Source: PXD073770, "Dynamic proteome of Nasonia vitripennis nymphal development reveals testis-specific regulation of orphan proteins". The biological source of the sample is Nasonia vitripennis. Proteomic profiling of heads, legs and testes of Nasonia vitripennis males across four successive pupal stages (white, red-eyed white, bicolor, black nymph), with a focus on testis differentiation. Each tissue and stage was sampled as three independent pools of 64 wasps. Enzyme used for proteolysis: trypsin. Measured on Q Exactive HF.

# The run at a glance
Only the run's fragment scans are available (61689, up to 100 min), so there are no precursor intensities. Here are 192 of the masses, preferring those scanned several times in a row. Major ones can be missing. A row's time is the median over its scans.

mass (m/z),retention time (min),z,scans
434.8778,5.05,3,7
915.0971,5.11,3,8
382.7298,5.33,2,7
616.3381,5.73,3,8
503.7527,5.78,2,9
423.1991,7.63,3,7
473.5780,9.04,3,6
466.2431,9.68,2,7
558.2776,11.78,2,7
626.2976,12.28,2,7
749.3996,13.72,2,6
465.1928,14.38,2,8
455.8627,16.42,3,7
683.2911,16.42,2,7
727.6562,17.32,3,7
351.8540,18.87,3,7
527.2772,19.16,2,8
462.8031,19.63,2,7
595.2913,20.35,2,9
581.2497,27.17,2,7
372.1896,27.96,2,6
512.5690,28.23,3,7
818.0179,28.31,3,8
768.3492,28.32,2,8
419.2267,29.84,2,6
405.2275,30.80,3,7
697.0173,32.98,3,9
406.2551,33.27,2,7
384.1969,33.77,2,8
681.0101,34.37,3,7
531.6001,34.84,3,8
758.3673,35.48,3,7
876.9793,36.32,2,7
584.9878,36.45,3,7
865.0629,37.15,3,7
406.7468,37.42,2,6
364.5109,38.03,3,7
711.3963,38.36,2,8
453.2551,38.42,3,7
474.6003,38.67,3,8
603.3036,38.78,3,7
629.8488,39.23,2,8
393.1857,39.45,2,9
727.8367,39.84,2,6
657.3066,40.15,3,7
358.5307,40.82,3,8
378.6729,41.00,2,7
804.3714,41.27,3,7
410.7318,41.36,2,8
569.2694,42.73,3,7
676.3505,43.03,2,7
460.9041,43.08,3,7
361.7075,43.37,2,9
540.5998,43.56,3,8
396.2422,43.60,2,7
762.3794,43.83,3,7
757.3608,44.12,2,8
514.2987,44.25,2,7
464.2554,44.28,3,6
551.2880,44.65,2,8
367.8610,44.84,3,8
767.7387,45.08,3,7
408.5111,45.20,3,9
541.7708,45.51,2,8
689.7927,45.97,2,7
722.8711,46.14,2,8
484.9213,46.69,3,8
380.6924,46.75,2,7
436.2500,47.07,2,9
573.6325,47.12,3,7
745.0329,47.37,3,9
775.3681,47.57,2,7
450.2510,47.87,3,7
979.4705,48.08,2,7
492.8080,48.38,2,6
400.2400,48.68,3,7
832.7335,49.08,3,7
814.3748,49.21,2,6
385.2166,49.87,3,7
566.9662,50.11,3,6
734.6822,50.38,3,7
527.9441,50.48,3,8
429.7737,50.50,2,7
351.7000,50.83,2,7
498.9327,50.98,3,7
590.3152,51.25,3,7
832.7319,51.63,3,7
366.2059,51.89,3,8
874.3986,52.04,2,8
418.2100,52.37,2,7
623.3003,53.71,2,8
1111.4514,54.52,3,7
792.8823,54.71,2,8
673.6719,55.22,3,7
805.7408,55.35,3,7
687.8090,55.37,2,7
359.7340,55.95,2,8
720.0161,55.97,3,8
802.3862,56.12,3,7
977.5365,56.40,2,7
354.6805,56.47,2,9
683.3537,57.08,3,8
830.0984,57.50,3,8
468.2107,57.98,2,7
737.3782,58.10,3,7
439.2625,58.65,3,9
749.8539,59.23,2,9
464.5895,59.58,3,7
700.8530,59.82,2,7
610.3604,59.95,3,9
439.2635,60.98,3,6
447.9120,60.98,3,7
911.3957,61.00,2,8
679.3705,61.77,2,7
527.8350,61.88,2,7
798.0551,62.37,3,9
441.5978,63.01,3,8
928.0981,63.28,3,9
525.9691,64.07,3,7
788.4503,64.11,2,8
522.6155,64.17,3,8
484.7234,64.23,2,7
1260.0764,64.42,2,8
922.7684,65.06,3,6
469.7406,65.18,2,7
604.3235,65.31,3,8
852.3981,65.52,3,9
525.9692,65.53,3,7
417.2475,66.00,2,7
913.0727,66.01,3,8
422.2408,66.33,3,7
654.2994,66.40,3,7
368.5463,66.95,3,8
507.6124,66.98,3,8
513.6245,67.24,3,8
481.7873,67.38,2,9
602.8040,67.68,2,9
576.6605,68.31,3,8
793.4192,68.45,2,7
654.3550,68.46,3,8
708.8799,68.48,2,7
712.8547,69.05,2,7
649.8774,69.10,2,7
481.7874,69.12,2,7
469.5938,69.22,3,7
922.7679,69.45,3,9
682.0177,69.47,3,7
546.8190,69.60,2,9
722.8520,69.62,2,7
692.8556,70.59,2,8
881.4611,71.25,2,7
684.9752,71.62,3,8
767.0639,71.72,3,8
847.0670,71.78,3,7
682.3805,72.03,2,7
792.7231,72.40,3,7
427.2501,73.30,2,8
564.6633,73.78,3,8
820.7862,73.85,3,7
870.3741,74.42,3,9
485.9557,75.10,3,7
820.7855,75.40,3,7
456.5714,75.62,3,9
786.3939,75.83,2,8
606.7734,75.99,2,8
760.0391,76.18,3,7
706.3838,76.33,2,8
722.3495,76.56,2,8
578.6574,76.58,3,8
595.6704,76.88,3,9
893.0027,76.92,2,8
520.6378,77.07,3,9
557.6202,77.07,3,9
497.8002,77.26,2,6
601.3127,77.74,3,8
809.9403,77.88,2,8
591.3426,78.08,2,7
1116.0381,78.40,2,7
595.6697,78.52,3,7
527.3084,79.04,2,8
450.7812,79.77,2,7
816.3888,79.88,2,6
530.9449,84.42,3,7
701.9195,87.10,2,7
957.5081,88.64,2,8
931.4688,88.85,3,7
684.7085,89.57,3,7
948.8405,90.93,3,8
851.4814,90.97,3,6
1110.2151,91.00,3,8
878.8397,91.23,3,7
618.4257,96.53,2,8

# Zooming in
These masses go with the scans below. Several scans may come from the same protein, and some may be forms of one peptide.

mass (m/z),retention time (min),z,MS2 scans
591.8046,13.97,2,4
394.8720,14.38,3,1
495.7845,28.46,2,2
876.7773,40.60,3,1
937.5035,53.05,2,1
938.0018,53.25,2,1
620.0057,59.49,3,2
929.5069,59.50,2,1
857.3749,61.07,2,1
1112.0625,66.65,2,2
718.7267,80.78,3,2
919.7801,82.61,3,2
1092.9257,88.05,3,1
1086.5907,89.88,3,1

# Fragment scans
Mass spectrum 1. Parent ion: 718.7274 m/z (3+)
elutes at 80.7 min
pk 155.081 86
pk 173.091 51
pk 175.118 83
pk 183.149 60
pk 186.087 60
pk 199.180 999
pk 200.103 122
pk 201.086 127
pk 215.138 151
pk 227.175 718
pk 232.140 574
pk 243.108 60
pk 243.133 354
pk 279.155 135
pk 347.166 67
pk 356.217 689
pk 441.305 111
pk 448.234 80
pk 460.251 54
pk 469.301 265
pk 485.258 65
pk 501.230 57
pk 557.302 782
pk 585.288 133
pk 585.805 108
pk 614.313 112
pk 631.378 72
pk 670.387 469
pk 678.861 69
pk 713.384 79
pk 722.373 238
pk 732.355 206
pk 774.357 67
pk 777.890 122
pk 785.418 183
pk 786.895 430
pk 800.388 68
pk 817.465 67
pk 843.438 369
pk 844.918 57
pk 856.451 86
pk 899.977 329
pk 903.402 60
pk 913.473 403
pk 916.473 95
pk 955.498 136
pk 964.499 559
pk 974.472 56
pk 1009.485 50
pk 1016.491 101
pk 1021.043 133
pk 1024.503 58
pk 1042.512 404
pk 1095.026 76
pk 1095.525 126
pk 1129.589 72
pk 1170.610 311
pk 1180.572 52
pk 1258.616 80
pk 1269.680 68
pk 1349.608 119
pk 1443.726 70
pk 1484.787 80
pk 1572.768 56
Explained peaks:
175.118	y1
199.180	a2
215.138	int(LE-CO)
227.175	b2
232.140	y2
243.133	int(LE)
279.155	y5++
347.166	y3
356.217	b3
441.305	a4
448.234	y9-H2O++
460.251	y4
469.301	b4
485.258	int(ELIE)
557.302	y5
585.805	y11++
670.387	y6
678.861	y13++
722.373	y14++
777.890	y15-H2O++
785.418	y7
786.895	y15++
843.438	y16++
856.451	y8
899.977	y17++
913.473	y9
955.498	y18-H2O++
964.499	y18++
1021.043	y19++
1024.503	y10-H2O
1042.512	y10
1170.610	y11
1269.680	y12
1484.787	b14
1572.768	y15
Candidate: ILELIESSVKEGADLPLDGR
Assignment confidence: 0.99
Source protein: Probable methylmalonate-semialdehyde/malonate-semialdehyde dehydrogenase [acylating], mitochondrial (A0A7M7T9Z3)

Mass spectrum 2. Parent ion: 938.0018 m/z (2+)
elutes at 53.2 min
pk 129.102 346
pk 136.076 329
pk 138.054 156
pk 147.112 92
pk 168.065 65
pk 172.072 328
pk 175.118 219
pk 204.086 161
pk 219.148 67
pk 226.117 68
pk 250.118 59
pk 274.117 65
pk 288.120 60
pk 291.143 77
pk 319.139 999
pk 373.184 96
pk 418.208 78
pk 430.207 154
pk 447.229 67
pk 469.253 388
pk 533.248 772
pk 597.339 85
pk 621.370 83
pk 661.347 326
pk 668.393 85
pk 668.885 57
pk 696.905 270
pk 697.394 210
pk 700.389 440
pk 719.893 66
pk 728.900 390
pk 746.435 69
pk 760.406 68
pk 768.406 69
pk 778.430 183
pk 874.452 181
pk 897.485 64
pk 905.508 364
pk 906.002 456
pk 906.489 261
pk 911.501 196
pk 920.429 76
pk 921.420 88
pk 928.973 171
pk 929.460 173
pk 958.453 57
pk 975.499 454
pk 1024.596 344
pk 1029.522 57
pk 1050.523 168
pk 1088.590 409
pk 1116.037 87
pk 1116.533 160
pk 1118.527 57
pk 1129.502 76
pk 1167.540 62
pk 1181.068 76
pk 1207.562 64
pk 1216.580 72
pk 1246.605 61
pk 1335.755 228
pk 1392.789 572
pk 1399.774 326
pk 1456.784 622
Explained peaks:
172.072	b2
175.118	y1
291.143	a3
319.139	b3
418.208	b4
469.253	y4-CH4SO
533.248	y4
661.347	y5
668.393	y12-CH4SO++
700.389	y12++
719.893	b14++
728.900	y13++
746.435	y14-CH4SO++
760.406	y6
768.406	b8-H2O
778.430	y14++
874.452	y7
911.501	y8-CH4SO
928.973	precursor-NH3++
975.499	y8
1088.590	y9
1392.789	y13-CH4SO
1399.774	y12
1456.784	y13
Candidate: GNFVGPTIITNVKPNM[Oxidation]R picked at isotope +1
Assignment confidence: 0.98
Source protein: Probable methylmalonate-semialdehyde/malonate-semialdehyde dehydrogenase [acylating], mitochondrial (A0A7M7T9Z3)

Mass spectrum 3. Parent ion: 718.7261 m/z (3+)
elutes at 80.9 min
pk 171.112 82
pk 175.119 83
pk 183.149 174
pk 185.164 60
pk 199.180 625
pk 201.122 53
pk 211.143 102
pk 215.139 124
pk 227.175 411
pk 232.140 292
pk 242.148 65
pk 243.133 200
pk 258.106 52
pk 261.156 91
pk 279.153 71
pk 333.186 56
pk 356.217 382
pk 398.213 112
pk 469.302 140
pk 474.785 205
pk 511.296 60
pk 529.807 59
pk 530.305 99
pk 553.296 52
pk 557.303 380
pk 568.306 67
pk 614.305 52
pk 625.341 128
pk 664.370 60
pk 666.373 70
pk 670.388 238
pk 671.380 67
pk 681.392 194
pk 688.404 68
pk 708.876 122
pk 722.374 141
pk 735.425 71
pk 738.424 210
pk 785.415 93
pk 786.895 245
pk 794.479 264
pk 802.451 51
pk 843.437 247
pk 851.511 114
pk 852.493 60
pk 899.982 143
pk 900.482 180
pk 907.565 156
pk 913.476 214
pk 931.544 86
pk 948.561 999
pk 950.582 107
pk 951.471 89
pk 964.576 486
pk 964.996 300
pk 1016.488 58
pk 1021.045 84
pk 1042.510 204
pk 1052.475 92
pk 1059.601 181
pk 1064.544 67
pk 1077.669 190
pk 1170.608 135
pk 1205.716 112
Same precursor as scan 1 and at about the same time. Recurring here: that scan's y9, y10, y11, y14++, y15++, y16++, y17++ and y19++.
Explained peaks:
175.119	y1
199.180	a2
227.175	b2
232.140	y2
258.106	int(EGA)
279.153	y5++
356.217	b3
469.302	b4
557.303	y5
670.388	y6
722.374	y14++
785.415	y7
786.895	y15++
843.437	y16++
899.982	y17++
900.482	y17++ isotope
913.476	y9
1021.045	y19++
1042.510	y10
1170.608	y11
Candidate: ILELIESSVKEGADLPLDGR
Assignment confidence: 0.99
Source protein: Probable methylmalonate-semialdehyde/malonate-semialdehyde dehydrogenase [acylating], mitochondrial (A0A7M7T9Z3)
Probably co-isolated: KPDVQLLLGLQPLLNLHNK [z=3] - y2 261.156, y3 398.213, y4 511.296, b5 568.306, y5 625.341, b6 681.392, y6 738.424, b7 794.479, y7 851.511, b8 907.565, y8 948.561, b9 964.576, b10 1077.669, b11 1205.716

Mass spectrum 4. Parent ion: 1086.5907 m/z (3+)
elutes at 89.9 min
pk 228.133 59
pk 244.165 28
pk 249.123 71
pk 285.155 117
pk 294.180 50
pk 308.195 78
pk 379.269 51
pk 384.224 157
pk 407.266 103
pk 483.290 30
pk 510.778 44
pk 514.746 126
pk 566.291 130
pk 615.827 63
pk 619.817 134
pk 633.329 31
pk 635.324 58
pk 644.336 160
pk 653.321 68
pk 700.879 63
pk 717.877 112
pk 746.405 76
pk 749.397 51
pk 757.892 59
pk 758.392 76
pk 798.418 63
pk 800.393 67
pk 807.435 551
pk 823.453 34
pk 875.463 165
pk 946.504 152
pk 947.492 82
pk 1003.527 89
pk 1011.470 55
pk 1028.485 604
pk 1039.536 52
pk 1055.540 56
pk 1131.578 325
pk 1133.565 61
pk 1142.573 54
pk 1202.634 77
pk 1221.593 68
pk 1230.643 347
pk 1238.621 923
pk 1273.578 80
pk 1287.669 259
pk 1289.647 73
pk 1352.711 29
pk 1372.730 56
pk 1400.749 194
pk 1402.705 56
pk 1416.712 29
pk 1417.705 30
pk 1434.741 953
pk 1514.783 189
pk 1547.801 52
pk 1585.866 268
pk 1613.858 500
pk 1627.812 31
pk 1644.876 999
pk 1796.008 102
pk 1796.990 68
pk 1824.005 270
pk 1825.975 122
Explained peaks:
228.133	int(QV)
249.123	b2
285.155	int(GQV)
294.180	int(PVP)
308.195	int(PIP)
384.224	int(VGIN)
407.266	int(VPIP)
514.746	y9++
566.291	y5
615.827	b11++
619.817	y11++
633.329	b5
644.336	b12++
653.321	y6
700.879	b13++
717.877	y13++
749.397	b14-NH3++
757.892	b14++
758.392	b14++ isotope
798.418	b15-H2O++
800.393	y7
807.435	b15++
875.463	b7
946.504	b8
1003.527	b9
1011.470	y9-NH3
1028.485	y9
1131.578	b10
1221.593	y11-NH3
1230.643	b11
1238.621	y11
1287.669	b12
1400.749	b13
1417.705	y13-NH3
1434.741	y13
1514.783	b14
1585.866	a15
1613.858	b15
1644.876	y15
1796.008	a17
1824.005	b17
Candidate: TFIDRIEAGQVGINVPIPVPLPMFSFTGNK
Assignment confidence: 0.90
Source protein: Probable methylmalonate-semialdehyde/malonate-semialdehyde dehydrogenase [acylating], mitochondrial (A0A7M7T9Z3)

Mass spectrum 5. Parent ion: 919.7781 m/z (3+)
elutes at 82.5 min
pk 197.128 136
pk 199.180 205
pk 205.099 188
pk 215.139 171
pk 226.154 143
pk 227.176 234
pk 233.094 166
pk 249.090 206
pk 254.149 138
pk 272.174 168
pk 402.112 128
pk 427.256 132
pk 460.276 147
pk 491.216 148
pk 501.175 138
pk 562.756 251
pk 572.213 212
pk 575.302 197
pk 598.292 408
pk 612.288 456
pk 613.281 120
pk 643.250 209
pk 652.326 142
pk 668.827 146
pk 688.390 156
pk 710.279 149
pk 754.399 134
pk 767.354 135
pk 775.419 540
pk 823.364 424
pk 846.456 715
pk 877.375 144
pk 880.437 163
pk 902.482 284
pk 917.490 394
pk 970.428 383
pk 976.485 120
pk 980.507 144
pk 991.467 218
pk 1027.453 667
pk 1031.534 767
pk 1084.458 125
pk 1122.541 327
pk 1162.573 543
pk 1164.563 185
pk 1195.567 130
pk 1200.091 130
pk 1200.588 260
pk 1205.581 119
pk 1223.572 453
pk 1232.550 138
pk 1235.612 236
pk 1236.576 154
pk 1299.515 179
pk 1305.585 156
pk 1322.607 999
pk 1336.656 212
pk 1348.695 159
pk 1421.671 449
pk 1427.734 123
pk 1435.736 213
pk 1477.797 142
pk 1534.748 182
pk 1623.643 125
Explained peaks:
197.128	int(PV)
254.149	int(GPV)
460.276	y4
562.756	b9++
575.302	y5
612.288	b10++
668.827	b11++
688.390	y6
710.279	b5
775.419	y7
823.364	b6
846.456	y8
917.490	y9
970.428	b7
1027.453	b8
1031.534	y10
1162.573	y11
1223.572	b10
1305.585	y12-NH3
1322.607	y12
1336.656	b11
1421.671	y13
1435.736	b12
1534.748	y14
Candidate: C[Carbamidomethyl]YKEEIFGPVLVC[Carbamidomethyl]MNAASLDEAIK
Assignment confidence: 0.99
Source protein: Probable methylmalonate-semialdehyde/malonate-semialdehyde dehydrogenase [acylating], mitochondrial (A0A7M7T9Z3)
Probably co-isolated: TM[Oxidation]LELLNQLDGFEATK [z=2] - b2 249.090, b4 491.216, y6 652.326, y7 767.354, y8 880.437, y10 1122.541

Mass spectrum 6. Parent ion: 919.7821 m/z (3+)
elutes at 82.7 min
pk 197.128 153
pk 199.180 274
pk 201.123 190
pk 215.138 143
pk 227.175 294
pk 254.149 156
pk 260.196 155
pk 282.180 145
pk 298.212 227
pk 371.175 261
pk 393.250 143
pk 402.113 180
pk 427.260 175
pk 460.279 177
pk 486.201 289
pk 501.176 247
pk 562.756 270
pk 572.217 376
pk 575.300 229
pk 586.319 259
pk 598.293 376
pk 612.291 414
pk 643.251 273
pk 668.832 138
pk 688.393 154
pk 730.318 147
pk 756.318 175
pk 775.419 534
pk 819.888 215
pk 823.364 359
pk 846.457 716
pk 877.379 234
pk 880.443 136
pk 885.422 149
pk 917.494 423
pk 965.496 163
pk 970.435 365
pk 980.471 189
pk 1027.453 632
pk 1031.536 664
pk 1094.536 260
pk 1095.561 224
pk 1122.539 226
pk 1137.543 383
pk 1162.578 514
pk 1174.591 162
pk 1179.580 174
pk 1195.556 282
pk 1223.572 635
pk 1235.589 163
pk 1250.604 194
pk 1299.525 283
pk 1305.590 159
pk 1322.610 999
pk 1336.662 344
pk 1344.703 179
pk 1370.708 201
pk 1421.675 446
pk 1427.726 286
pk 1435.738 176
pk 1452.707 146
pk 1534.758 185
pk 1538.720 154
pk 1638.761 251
The same precursor as scan 5 and at about the same time. Recurring here: scan 5's y7, y8, y9, y10, y11, y12, y13 and y14.
Explained peaks:
197.128	int(PV)
201.123	int(SL)
254.149	int(GPV)
260.196	y2
460.279	y4
562.756	b9++
575.300	y5
612.291	b10++
668.832	b11++
688.393	y6
775.419	y7
823.364	b6
846.457	y8
917.494	y9
970.435	b7
1027.453	b8
1031.536	y10
1162.578	y11
1223.572	b10
1305.590	y12-NH3
1322.610	y12
1336.662	b11
1421.675	y13
1435.738	b12
1534.758	y14
Candidate: C[Carbamidomethyl]YKEEIFGPVLVC[Carbamidomethyl]MNAASLDEAIK
Assignment confidence: 0.99
Source protein: Probable methylmalonate-semialdehyde/malonate-semialdehyde dehydrogenase [acylating], mitochondrial (A0A7M7T9Z3)

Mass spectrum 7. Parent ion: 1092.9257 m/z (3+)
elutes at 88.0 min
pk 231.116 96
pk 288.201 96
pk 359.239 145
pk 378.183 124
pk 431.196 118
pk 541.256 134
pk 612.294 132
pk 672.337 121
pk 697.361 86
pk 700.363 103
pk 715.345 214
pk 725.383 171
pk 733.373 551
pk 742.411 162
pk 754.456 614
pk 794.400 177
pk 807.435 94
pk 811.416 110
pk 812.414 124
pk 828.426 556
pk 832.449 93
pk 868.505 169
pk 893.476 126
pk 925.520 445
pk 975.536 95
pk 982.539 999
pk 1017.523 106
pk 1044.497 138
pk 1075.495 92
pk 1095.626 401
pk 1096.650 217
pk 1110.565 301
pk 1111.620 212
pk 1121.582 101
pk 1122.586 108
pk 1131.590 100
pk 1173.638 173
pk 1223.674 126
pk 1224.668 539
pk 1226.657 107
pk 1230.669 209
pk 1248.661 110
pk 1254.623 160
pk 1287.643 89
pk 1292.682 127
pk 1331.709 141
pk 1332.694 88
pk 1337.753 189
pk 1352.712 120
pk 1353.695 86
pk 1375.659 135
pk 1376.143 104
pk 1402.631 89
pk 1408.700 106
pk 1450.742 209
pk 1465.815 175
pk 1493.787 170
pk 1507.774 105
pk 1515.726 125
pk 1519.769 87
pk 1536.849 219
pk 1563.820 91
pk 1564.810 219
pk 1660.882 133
Explained peaks:
231.116	b2-H2O
807.435	b15++
1044.497	y9
1131.590	b10
1230.669	b11
1254.623	y11
1353.695	y12
1450.742	y13
1563.820	y14
1660.882	y15
Candidate: TFIDRIEAGQVGINVPIPVPLPM[Oxidation]FSFTGNK picked at isotope +3
Assignment confidence: 0.90
Source protein: Probable methylmalonate-semialdehyde/malonate-semialdehyde dehydrogenase [acylating], mitochondrial (A0A7M7T9Z3)

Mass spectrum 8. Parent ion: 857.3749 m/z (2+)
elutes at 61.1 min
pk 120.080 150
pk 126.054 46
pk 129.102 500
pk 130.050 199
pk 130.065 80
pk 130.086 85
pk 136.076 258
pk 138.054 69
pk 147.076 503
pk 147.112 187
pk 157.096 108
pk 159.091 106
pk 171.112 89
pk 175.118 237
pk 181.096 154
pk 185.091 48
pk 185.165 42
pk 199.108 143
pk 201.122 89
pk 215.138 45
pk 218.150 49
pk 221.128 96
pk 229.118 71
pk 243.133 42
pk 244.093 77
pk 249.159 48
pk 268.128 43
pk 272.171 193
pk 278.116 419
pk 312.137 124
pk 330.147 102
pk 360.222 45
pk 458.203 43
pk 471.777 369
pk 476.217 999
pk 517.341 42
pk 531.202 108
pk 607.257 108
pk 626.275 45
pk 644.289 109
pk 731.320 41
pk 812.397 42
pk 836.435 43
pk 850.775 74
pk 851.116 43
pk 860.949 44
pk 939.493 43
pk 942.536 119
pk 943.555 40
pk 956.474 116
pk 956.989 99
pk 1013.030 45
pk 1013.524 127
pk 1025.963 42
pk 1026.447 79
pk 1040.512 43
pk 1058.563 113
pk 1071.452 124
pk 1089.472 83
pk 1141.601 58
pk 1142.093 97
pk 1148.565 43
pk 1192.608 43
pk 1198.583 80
Explained peaks:
130.050	y1-NH3
147.076	y1
244.093	b3
278.116	y2
312.137	int(TMP-H2O)
330.147	int(TMP)
458.203	y4-H2O
476.217	y4
531.202	b6
607.257	y5
626.275	b7-H2O
644.289	b7
731.320	b8
1089.472	b12-H2O
Candidate: AGDATDISSSTTMPTMQ
Assignment confidence: 0.90
Source protein: Probable methylmalonate-semialdehyde/malonate-semialdehyde dehydrogenase [acylating], mitochondrial (A0A7M7T9Z3)

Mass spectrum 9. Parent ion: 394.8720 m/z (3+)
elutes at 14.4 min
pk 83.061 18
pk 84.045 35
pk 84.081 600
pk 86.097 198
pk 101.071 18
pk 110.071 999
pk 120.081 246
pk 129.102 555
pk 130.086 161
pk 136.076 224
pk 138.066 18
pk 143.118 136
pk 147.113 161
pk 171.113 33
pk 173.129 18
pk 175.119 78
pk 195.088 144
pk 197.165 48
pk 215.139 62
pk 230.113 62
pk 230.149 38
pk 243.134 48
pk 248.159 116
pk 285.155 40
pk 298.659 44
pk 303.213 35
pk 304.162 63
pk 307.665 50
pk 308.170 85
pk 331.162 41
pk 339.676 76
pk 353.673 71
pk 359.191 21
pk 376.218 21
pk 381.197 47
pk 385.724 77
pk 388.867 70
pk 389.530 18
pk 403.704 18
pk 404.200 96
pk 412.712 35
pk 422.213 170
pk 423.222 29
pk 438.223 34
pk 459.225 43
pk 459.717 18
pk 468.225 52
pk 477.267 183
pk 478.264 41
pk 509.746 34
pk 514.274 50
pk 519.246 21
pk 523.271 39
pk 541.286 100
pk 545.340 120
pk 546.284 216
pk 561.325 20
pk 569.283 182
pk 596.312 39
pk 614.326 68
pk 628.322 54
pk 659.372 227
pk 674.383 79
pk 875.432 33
Explained peaks:
84.045	immonium Q-NH3
84.081	immonium K-NH3
86.097	immonium L/I
101.071	immonium Q
110.071	immonium H
120.081	immonium F
129.102	y1-H2O
130.086	y1-NH3
143.118	int(GI-CO)
147.113	y1
171.113	int(GI)
195.088	b2
230.113	int(TQ)
230.149	y2-H2O
248.159	y2
285.155	int(GIN)
298.659	y5-H2O++
307.665	y5++
308.170	b3
331.162	int(TQT)
353.673	b6++
359.191	y3-NH3
376.218	y3
381.197	y6++
388.867	precursor-H2O+++
404.200	b7++
422.213	b4
438.223	y7++
459.225	b8-H2O++
459.717	b8-NH3++
468.225	b8++
477.267	y4
509.746	b9-H2O++
514.274	y9-H2O++
523.271	y9++
541.286	a5
569.283	b5
596.312	y5-H2O
614.326	y5
875.432	y7
Candidate: HGINFHTQTK
Assignment confidence: 0.99
Source protein: Probable methylmalonate-semialdehyde/malonate-semialdehyde dehydrogenase [acylating], mitochondrial (A0A7M7T9Z3)

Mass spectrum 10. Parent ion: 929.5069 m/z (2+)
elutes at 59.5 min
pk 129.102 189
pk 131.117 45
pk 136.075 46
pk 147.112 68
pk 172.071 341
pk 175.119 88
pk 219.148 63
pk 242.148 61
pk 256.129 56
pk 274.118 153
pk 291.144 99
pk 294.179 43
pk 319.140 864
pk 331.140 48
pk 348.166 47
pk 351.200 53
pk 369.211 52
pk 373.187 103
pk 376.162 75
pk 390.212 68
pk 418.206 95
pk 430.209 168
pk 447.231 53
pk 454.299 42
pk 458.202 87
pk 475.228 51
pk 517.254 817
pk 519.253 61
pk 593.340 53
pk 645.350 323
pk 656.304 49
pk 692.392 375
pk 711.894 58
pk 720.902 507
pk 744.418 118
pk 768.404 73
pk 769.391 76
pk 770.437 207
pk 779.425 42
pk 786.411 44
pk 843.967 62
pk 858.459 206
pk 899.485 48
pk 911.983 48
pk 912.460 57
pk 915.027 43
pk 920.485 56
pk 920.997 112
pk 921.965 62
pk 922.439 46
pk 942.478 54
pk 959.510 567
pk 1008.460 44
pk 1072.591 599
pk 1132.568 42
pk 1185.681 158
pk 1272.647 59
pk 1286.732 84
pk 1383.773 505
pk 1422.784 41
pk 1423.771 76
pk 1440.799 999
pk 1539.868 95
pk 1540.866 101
Explained peaks:
172.071	b2
175.119	y1
256.129	int(GPT)
291.144	a3
319.140	b3
369.211	int(GPTI)
390.212	a4
418.206	b4
447.231	a5
458.202	b5-NH3
475.228	b5
517.254	y4
593.340	y10++
645.350	y5
656.304	b7-NH3
692.392	y12++
711.894	y13-H2O++
720.902	y13++
744.418	y6
768.404	b8-H2O
769.391	b8-NH3
770.437	y14++
786.411	b8
843.967	y15++
858.459	y7
920.997	precursor-NH3++
942.478	y8-NH3
959.510	y8
1072.591	y9
1185.681	y10
1286.732	y11
1383.773	y12
1422.784	y13-H2O
1423.771	y13-NH3
1440.799	y13
1539.868	y14
1540.866	y14 isotope
Candidate: GNFVGPTIITNVKPNMR
Assignment confidence: 0.99
Source protein: Probable methylmalonate-semialdehyde/malonate-semialdehyde dehydrogenase [acylating], mitochondrial (A0A7M7T9Z3)

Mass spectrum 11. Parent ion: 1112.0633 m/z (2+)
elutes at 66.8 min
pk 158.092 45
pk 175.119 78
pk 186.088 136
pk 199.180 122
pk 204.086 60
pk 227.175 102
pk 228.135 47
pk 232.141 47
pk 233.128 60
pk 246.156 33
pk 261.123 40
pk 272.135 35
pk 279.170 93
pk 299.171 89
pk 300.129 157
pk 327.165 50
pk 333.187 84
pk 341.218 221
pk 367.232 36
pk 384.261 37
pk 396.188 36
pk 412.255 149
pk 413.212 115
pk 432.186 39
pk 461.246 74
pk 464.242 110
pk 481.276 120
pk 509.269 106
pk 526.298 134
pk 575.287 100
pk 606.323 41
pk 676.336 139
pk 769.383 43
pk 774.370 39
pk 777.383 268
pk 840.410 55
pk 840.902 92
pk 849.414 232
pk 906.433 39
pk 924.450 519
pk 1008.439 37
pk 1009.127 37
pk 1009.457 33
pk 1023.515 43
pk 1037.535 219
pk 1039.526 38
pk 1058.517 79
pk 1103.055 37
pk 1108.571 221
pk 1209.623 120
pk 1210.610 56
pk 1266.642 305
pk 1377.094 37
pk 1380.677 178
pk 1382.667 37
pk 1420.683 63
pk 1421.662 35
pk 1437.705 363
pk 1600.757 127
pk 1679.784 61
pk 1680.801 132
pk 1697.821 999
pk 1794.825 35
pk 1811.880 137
Explained peaks:
158.092	y1-NH3
175.119	y1
186.088	int(NA)
199.180	a2
227.175	b2
228.135	int(IN)
233.128	int(PY-CO)
246.156	y2
261.123	int(PY)
299.171	int(INA)
300.129	int(NAN)
333.187	y3
341.218	b3
384.261	a4
412.255	b4
413.212	int(INAN)
432.186	int(NPYG)
461.246	y5
509.269	b5-NH3
526.298	b5
575.287	y6
606.323	b6-NH3
676.336	y7
769.383	b7-NH3
777.383	y8
840.410	y17-H2O++
840.902	y17-NH3++
849.414	y17++
906.433	y18++
924.450	y9
1037.535	y10
1103.055	precursor-H2O++
1108.571	y11
1209.623	y12
1266.642	y13
1380.677	y14
1420.683	y15-NH3
1437.705	y15
1600.757	y16
1680.801	y17-NH3
1697.821	y17
1794.825	y18-NH3
Candidate: LINANPYGNGTAIFTTNGASAR
Assignment confidence: 0.99
Source protein: Probable methylmalonate-semialdehyde/malonate-semialdehyde dehydrogenase [acylating], mitochondrial (A0A7M7T9Z3)

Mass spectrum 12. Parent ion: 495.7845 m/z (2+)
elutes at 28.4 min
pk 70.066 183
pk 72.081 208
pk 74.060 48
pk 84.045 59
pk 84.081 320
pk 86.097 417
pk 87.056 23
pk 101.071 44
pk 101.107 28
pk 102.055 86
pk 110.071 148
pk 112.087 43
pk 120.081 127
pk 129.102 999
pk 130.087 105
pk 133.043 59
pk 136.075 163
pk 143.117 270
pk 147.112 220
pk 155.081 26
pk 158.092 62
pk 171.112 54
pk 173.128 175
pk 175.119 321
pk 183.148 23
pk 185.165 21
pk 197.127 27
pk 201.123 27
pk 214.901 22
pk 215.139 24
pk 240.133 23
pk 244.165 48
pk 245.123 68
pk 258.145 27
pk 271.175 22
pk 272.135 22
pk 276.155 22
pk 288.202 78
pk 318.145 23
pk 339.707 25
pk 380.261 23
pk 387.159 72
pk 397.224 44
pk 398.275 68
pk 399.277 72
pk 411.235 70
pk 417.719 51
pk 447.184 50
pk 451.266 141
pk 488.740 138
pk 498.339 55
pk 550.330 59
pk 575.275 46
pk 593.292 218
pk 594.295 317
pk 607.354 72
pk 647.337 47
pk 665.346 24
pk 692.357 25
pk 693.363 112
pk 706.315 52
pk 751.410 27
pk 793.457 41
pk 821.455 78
Explained peaks:
70.066	immonium P
72.081	immonium V
84.045	immonium E-H2O
84.081	immonium K-NH3
86.097	immonium L/I
101.107	immonium K
102.055	immonium E
129.102	y1-H2O
130.087	y1-NH3
136.075	immonium Y
143.117	a2
147.112	y1
171.112	b2
258.145	y2-H2O
276.155	y2
318.145	int(PGY)
380.261	b4-H2O
398.275	b4
447.184	int(PGYE)
575.275	y5-H2O
593.292	y5
692.357	y6
Candidate: GIKVPGYEK
Assignment confidence: 0.99
Source protein: Probable methylmalonate-semialdehyde/malonate-semialdehyde dehydrogenase [acylating], mitochondrial (A0A7M7T9Z3)

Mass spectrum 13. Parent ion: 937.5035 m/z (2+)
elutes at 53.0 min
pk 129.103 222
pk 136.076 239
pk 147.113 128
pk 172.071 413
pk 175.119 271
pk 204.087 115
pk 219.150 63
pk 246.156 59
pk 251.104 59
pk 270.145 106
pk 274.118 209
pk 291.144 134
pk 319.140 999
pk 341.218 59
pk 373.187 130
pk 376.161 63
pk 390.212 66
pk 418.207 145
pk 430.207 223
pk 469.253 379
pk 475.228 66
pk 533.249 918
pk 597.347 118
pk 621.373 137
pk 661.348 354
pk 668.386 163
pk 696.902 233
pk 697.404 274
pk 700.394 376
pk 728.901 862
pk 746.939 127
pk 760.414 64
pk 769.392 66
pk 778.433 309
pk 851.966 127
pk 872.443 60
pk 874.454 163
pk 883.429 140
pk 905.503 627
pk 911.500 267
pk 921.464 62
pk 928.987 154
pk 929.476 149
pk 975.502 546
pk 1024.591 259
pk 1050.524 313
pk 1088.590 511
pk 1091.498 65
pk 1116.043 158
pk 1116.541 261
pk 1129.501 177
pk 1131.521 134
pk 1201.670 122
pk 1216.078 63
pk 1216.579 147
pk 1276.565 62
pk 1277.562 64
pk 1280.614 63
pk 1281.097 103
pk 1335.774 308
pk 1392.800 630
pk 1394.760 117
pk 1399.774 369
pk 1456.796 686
Compared with scan 10, this peptide measures about 15.99 Da heavier. Recurring here: scan 10's b2, b3, b4, b5 and y1. Shifted by that mass: that scan's y4 to 533.249, y5 to 661.348, y6 to 760.414, y7 to 874.454, y8 to 975.502.
Explained peaks:
172.071	b2
175.119	y1
291.144	a3
319.140	b3
390.212	a4
418.207	b4
469.253	y4-CH4SO
475.228	b5
533.249	y4
597.347	y5-CH4SO
661.348	y5
668.386	y12-CH4SO++
696.902	y13-CH4SO++
697.404	y13-CH4SO++ isotope
700.394	y12++
728.901	y13++
760.414	y6
769.392	b8-NH3
778.433	y14++
851.966	y15++
874.454	y7
905.503	precursor-CH4SO++
911.500	y8-CH4SO
928.987	precursor-NH3++
975.502	y8
1024.591	y9-CH4SO
1088.590	y9
1201.670	y10
1335.774	y12-CH4SO
1392.800	y13-CH4SO
1399.774	y12
1456.796	y13
Candidate: GNFVGPTIITNVKPNM[Oxidation]R
Assignment confidence: 0.99
Source protein: Probable methylmalonate-semialdehyde/malonate-semialdehyde dehydrogenase [acylating], mitochondrial (A0A7M7T9Z3)

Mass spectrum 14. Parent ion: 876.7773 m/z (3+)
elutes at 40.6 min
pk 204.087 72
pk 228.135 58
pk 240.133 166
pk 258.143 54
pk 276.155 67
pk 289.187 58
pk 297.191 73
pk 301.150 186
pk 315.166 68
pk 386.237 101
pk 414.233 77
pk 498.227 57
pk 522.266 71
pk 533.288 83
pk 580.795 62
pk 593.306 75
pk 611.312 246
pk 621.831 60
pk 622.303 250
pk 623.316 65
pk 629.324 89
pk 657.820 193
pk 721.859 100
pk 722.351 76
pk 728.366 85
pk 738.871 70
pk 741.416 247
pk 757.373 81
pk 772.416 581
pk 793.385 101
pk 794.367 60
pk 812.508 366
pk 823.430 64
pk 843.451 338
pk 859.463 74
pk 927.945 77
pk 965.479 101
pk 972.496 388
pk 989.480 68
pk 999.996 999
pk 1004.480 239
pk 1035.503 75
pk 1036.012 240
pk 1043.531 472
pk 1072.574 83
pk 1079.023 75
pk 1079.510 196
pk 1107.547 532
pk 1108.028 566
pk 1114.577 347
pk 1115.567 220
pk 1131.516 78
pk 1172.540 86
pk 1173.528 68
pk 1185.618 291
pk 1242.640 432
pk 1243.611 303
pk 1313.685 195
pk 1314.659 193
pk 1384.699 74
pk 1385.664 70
Explained peaks: none
Candidate: not identified

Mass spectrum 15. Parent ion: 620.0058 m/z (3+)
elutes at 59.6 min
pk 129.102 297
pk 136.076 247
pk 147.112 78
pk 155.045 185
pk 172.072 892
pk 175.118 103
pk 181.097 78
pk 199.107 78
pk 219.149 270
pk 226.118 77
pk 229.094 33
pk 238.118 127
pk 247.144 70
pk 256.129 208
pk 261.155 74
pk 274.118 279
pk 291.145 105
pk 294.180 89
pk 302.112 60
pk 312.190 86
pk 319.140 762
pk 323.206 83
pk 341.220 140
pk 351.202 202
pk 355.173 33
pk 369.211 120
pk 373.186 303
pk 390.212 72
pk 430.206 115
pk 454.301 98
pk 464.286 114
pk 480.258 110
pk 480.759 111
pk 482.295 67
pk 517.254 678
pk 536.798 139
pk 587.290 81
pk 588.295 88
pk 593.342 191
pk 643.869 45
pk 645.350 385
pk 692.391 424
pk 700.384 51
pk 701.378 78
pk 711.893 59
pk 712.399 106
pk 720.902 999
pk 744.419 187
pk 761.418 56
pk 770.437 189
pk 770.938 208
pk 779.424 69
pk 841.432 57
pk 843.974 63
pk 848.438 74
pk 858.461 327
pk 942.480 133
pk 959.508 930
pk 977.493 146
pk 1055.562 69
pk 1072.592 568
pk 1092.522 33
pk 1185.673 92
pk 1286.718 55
Same neutral mass as scan 10, in a different charge state and at about the same time. Shared peaks include that scan's y9, y10, y10++, y11, y12++, y13++, y14++ and y15++.
Explained peaks:
155.045	b2-NH3
172.072	b2
175.118	y1
181.097	int(PT-H2O)
199.107	int(PT)
219.149	int(FV-CO)
238.118	int(GPT-H2O)
247.144	int(FV)
256.129	int(GPT)
291.145	a3
294.180	int(PTI-H2O)
302.112	b3-NH3
312.190	int(PTI)
319.140	b3
369.211	int(GPTI)
480.258	y8++
480.759	y8++ isotope
517.254	y4
536.798	y9++
593.342	y10++
643.869	y11++
645.350	y5
692.391	y12++
711.893	y13-H2O++
720.902	y13++
744.419	y6
770.437	y14++
770.938	y14++ isotope
841.432	y7-NH3
843.974	y15++
858.461	y7
942.480	y8-NH3
959.508	y8
1055.562	y9-NH3
1072.592	y9
1185.673	y10
1286.718	y11
Candidate: GNFVGPTIITNVKPNMR
Assignment confidence: 0.99
Source protein: Probable methylmalonate-semialdehyde/malonate-semialdehyde dehydrogenase [acylating], mitochondrial (A0A7M7T9Z3)

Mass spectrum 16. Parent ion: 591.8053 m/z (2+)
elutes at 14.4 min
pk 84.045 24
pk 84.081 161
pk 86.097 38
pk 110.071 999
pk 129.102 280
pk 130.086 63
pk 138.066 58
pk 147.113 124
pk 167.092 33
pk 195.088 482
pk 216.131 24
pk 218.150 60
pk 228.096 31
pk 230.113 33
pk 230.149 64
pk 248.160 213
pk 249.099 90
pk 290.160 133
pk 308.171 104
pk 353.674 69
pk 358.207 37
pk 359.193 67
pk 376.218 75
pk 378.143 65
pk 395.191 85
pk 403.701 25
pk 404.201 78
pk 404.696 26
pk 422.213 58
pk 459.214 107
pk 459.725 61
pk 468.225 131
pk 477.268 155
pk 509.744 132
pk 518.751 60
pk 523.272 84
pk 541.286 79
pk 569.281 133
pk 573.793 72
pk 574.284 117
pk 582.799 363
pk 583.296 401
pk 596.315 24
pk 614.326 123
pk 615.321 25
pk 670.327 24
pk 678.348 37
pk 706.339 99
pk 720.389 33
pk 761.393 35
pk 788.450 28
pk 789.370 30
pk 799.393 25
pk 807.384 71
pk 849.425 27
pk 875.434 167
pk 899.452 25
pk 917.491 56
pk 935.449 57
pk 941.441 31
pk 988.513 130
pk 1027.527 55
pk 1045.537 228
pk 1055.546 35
The same neutral mass as scan 9, at another charge and at about the same time. Shared peaks include that scan's b8++, y1, y2, y3, y4, y5, y7 and y9++.
Explained peaks:
84.045	immonium Q-NH3
84.081	immonium K-NH3
86.097	immonium L/I
110.071	immonium H
129.102	y1-H2O
130.086	y1-NH3
147.113	y1
167.092	a2
195.088	b2
230.113	int(TQ)
230.149	y2-H2O
248.160	y2
290.160	b3-H2O
308.171	b3
353.674	b6++
358.207	y3-H2O
359.193	y3-NH3
376.218	y3
395.191	b7-H2O++
404.201	b7++
422.213	b4
459.214	b8-H2O++
468.225	b8++
477.268	y4
509.744	b9-H2O++
518.751	b9++
523.272	y9++
541.286	a5
569.281	b5
582.799	precursor-H2O++
583.296	precursor-NH3++
596.315	y5-H2O
614.326	y5
678.348	a6
706.339	b6
761.393	y6
789.370	b7-H2O
807.384	b7
875.434	y7
935.449	b8
988.513	y8
1027.527	y9-H2O
1045.537	y9
Candidate: HGINFHTQTK
Assignment confidence: 0.99
Source protein: Probable methylmalonate-semialdehyde/malonate-semialdehyde dehydrogenase [acylating], mitochondrial (A0A7M7T9Z3)

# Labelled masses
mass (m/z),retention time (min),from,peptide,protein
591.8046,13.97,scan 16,HGINFHTQTK,"Probable methylmalonate-semialdehyde/malonate-semialdehyde dehydrogenase [acylating], mitochondrial (A0A7M7T9Z3)"
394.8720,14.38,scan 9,HGINFHTQTK,"Probable methylmalonate-semialdehyde/malonate-semialdehyde dehydrogenase [acylating], mitochondrial (A0A7M7T9Z3)"
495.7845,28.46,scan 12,GIKVPGYEK,"Probable methylmalonate-semialdehyde/malonate-semialdehyde dehydrogenase [acylating], mitochondrial (A0A7M7T9Z3)"
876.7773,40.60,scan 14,unlabelled,-
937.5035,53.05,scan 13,GNFVGPTIITNVKPNM[Oxidation]R,"Probable methylmalonate-semialdehyde/malonate-semialdehyde dehydrogenase [acylating], mitochondrial (A0A7M7T9Z3)"
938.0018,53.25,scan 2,GNFVGPTIITNVKPNM[Oxidation]R picked at isotope +1,"Probable methylmalonate-semialdehyde/malonate-semialdehyde dehydrogenase [acylating], mitochondrial (A0A7M7T9Z3)"
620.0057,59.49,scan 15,GNFVGPTIITNVKPNMR,"Probable methylmalonate-semialdehyde/malonate-semialdehyde dehydrogenase [acylating], mitochondrial (A0A7M7T9Z3)"
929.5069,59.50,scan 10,GNFVGPTIITNVKPNMR,"Probable methylmalonate-semialdehyde/malonate-semialdehyde dehydrogenase [acylating], mitochondrial (A0A7M7T9Z3)"
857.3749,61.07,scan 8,AGDATDISSSTTMPTMQ,"Probable methylmalonate-semialdehyde/malonate-semialdehyde dehydrogenase [acylating], mitochondrial (A0A7M7T9Z3)"
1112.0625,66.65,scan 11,LINANPYGNGTAIFTTNGASAR,"Probable methylmalonate-semialdehyde/malonate-semialdehyde dehydrogenase [acylating], mitochondrial (A0A7M7T9Z3)"
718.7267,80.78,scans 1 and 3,ILELIESSVKEGADLPLDGR,"Probable methylmalonate-semialdehyde/malonate-semialdehyde dehydrogenase [acylating], mitochondrial (A0A7M7T9Z3)"
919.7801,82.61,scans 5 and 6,C[Carbamidomethyl]YKEEIFGPVLVC[Carbamidomethyl]MNAASLDEAIK,"Probable methylmalonate-semialdehyde/malonate-semialdehyde dehydrogenase [acylating], mitochondrial (A0A7M7T9Z3)"
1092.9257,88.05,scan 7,TFIDRIEAGQVGINVPIPVPLPM[Oxidation]FSFTGNK picked at isotope +3,"Probable methylmalonate-semialdehyde/malonate-semialdehyde dehydrogenase [acylating], mitochondrial (A0A7M7T9Z3)"
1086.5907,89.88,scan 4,TFIDRIEAGQVGINVPIPVPLPMFSFTGNK,"Probable methylmalonate-semialdehyde/malonate-semialdehyde dehydrogenase [acylating], mitochondrial (A0A7M7T9Z3)"

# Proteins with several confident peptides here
- Scans 1, 2, 3, 4, 5, 6, 7, 8, 9, 10, 11, 12, 13, 15 and 16: 8 peptides of Probable methylmalonate-semialdehyde/malonate-semialdehyde dehydrogenase [acylating], mitochondrial (A0A7M7T9Z3). These scans cover residues 379-500, 513-522 and 530-546 of its 546 residues.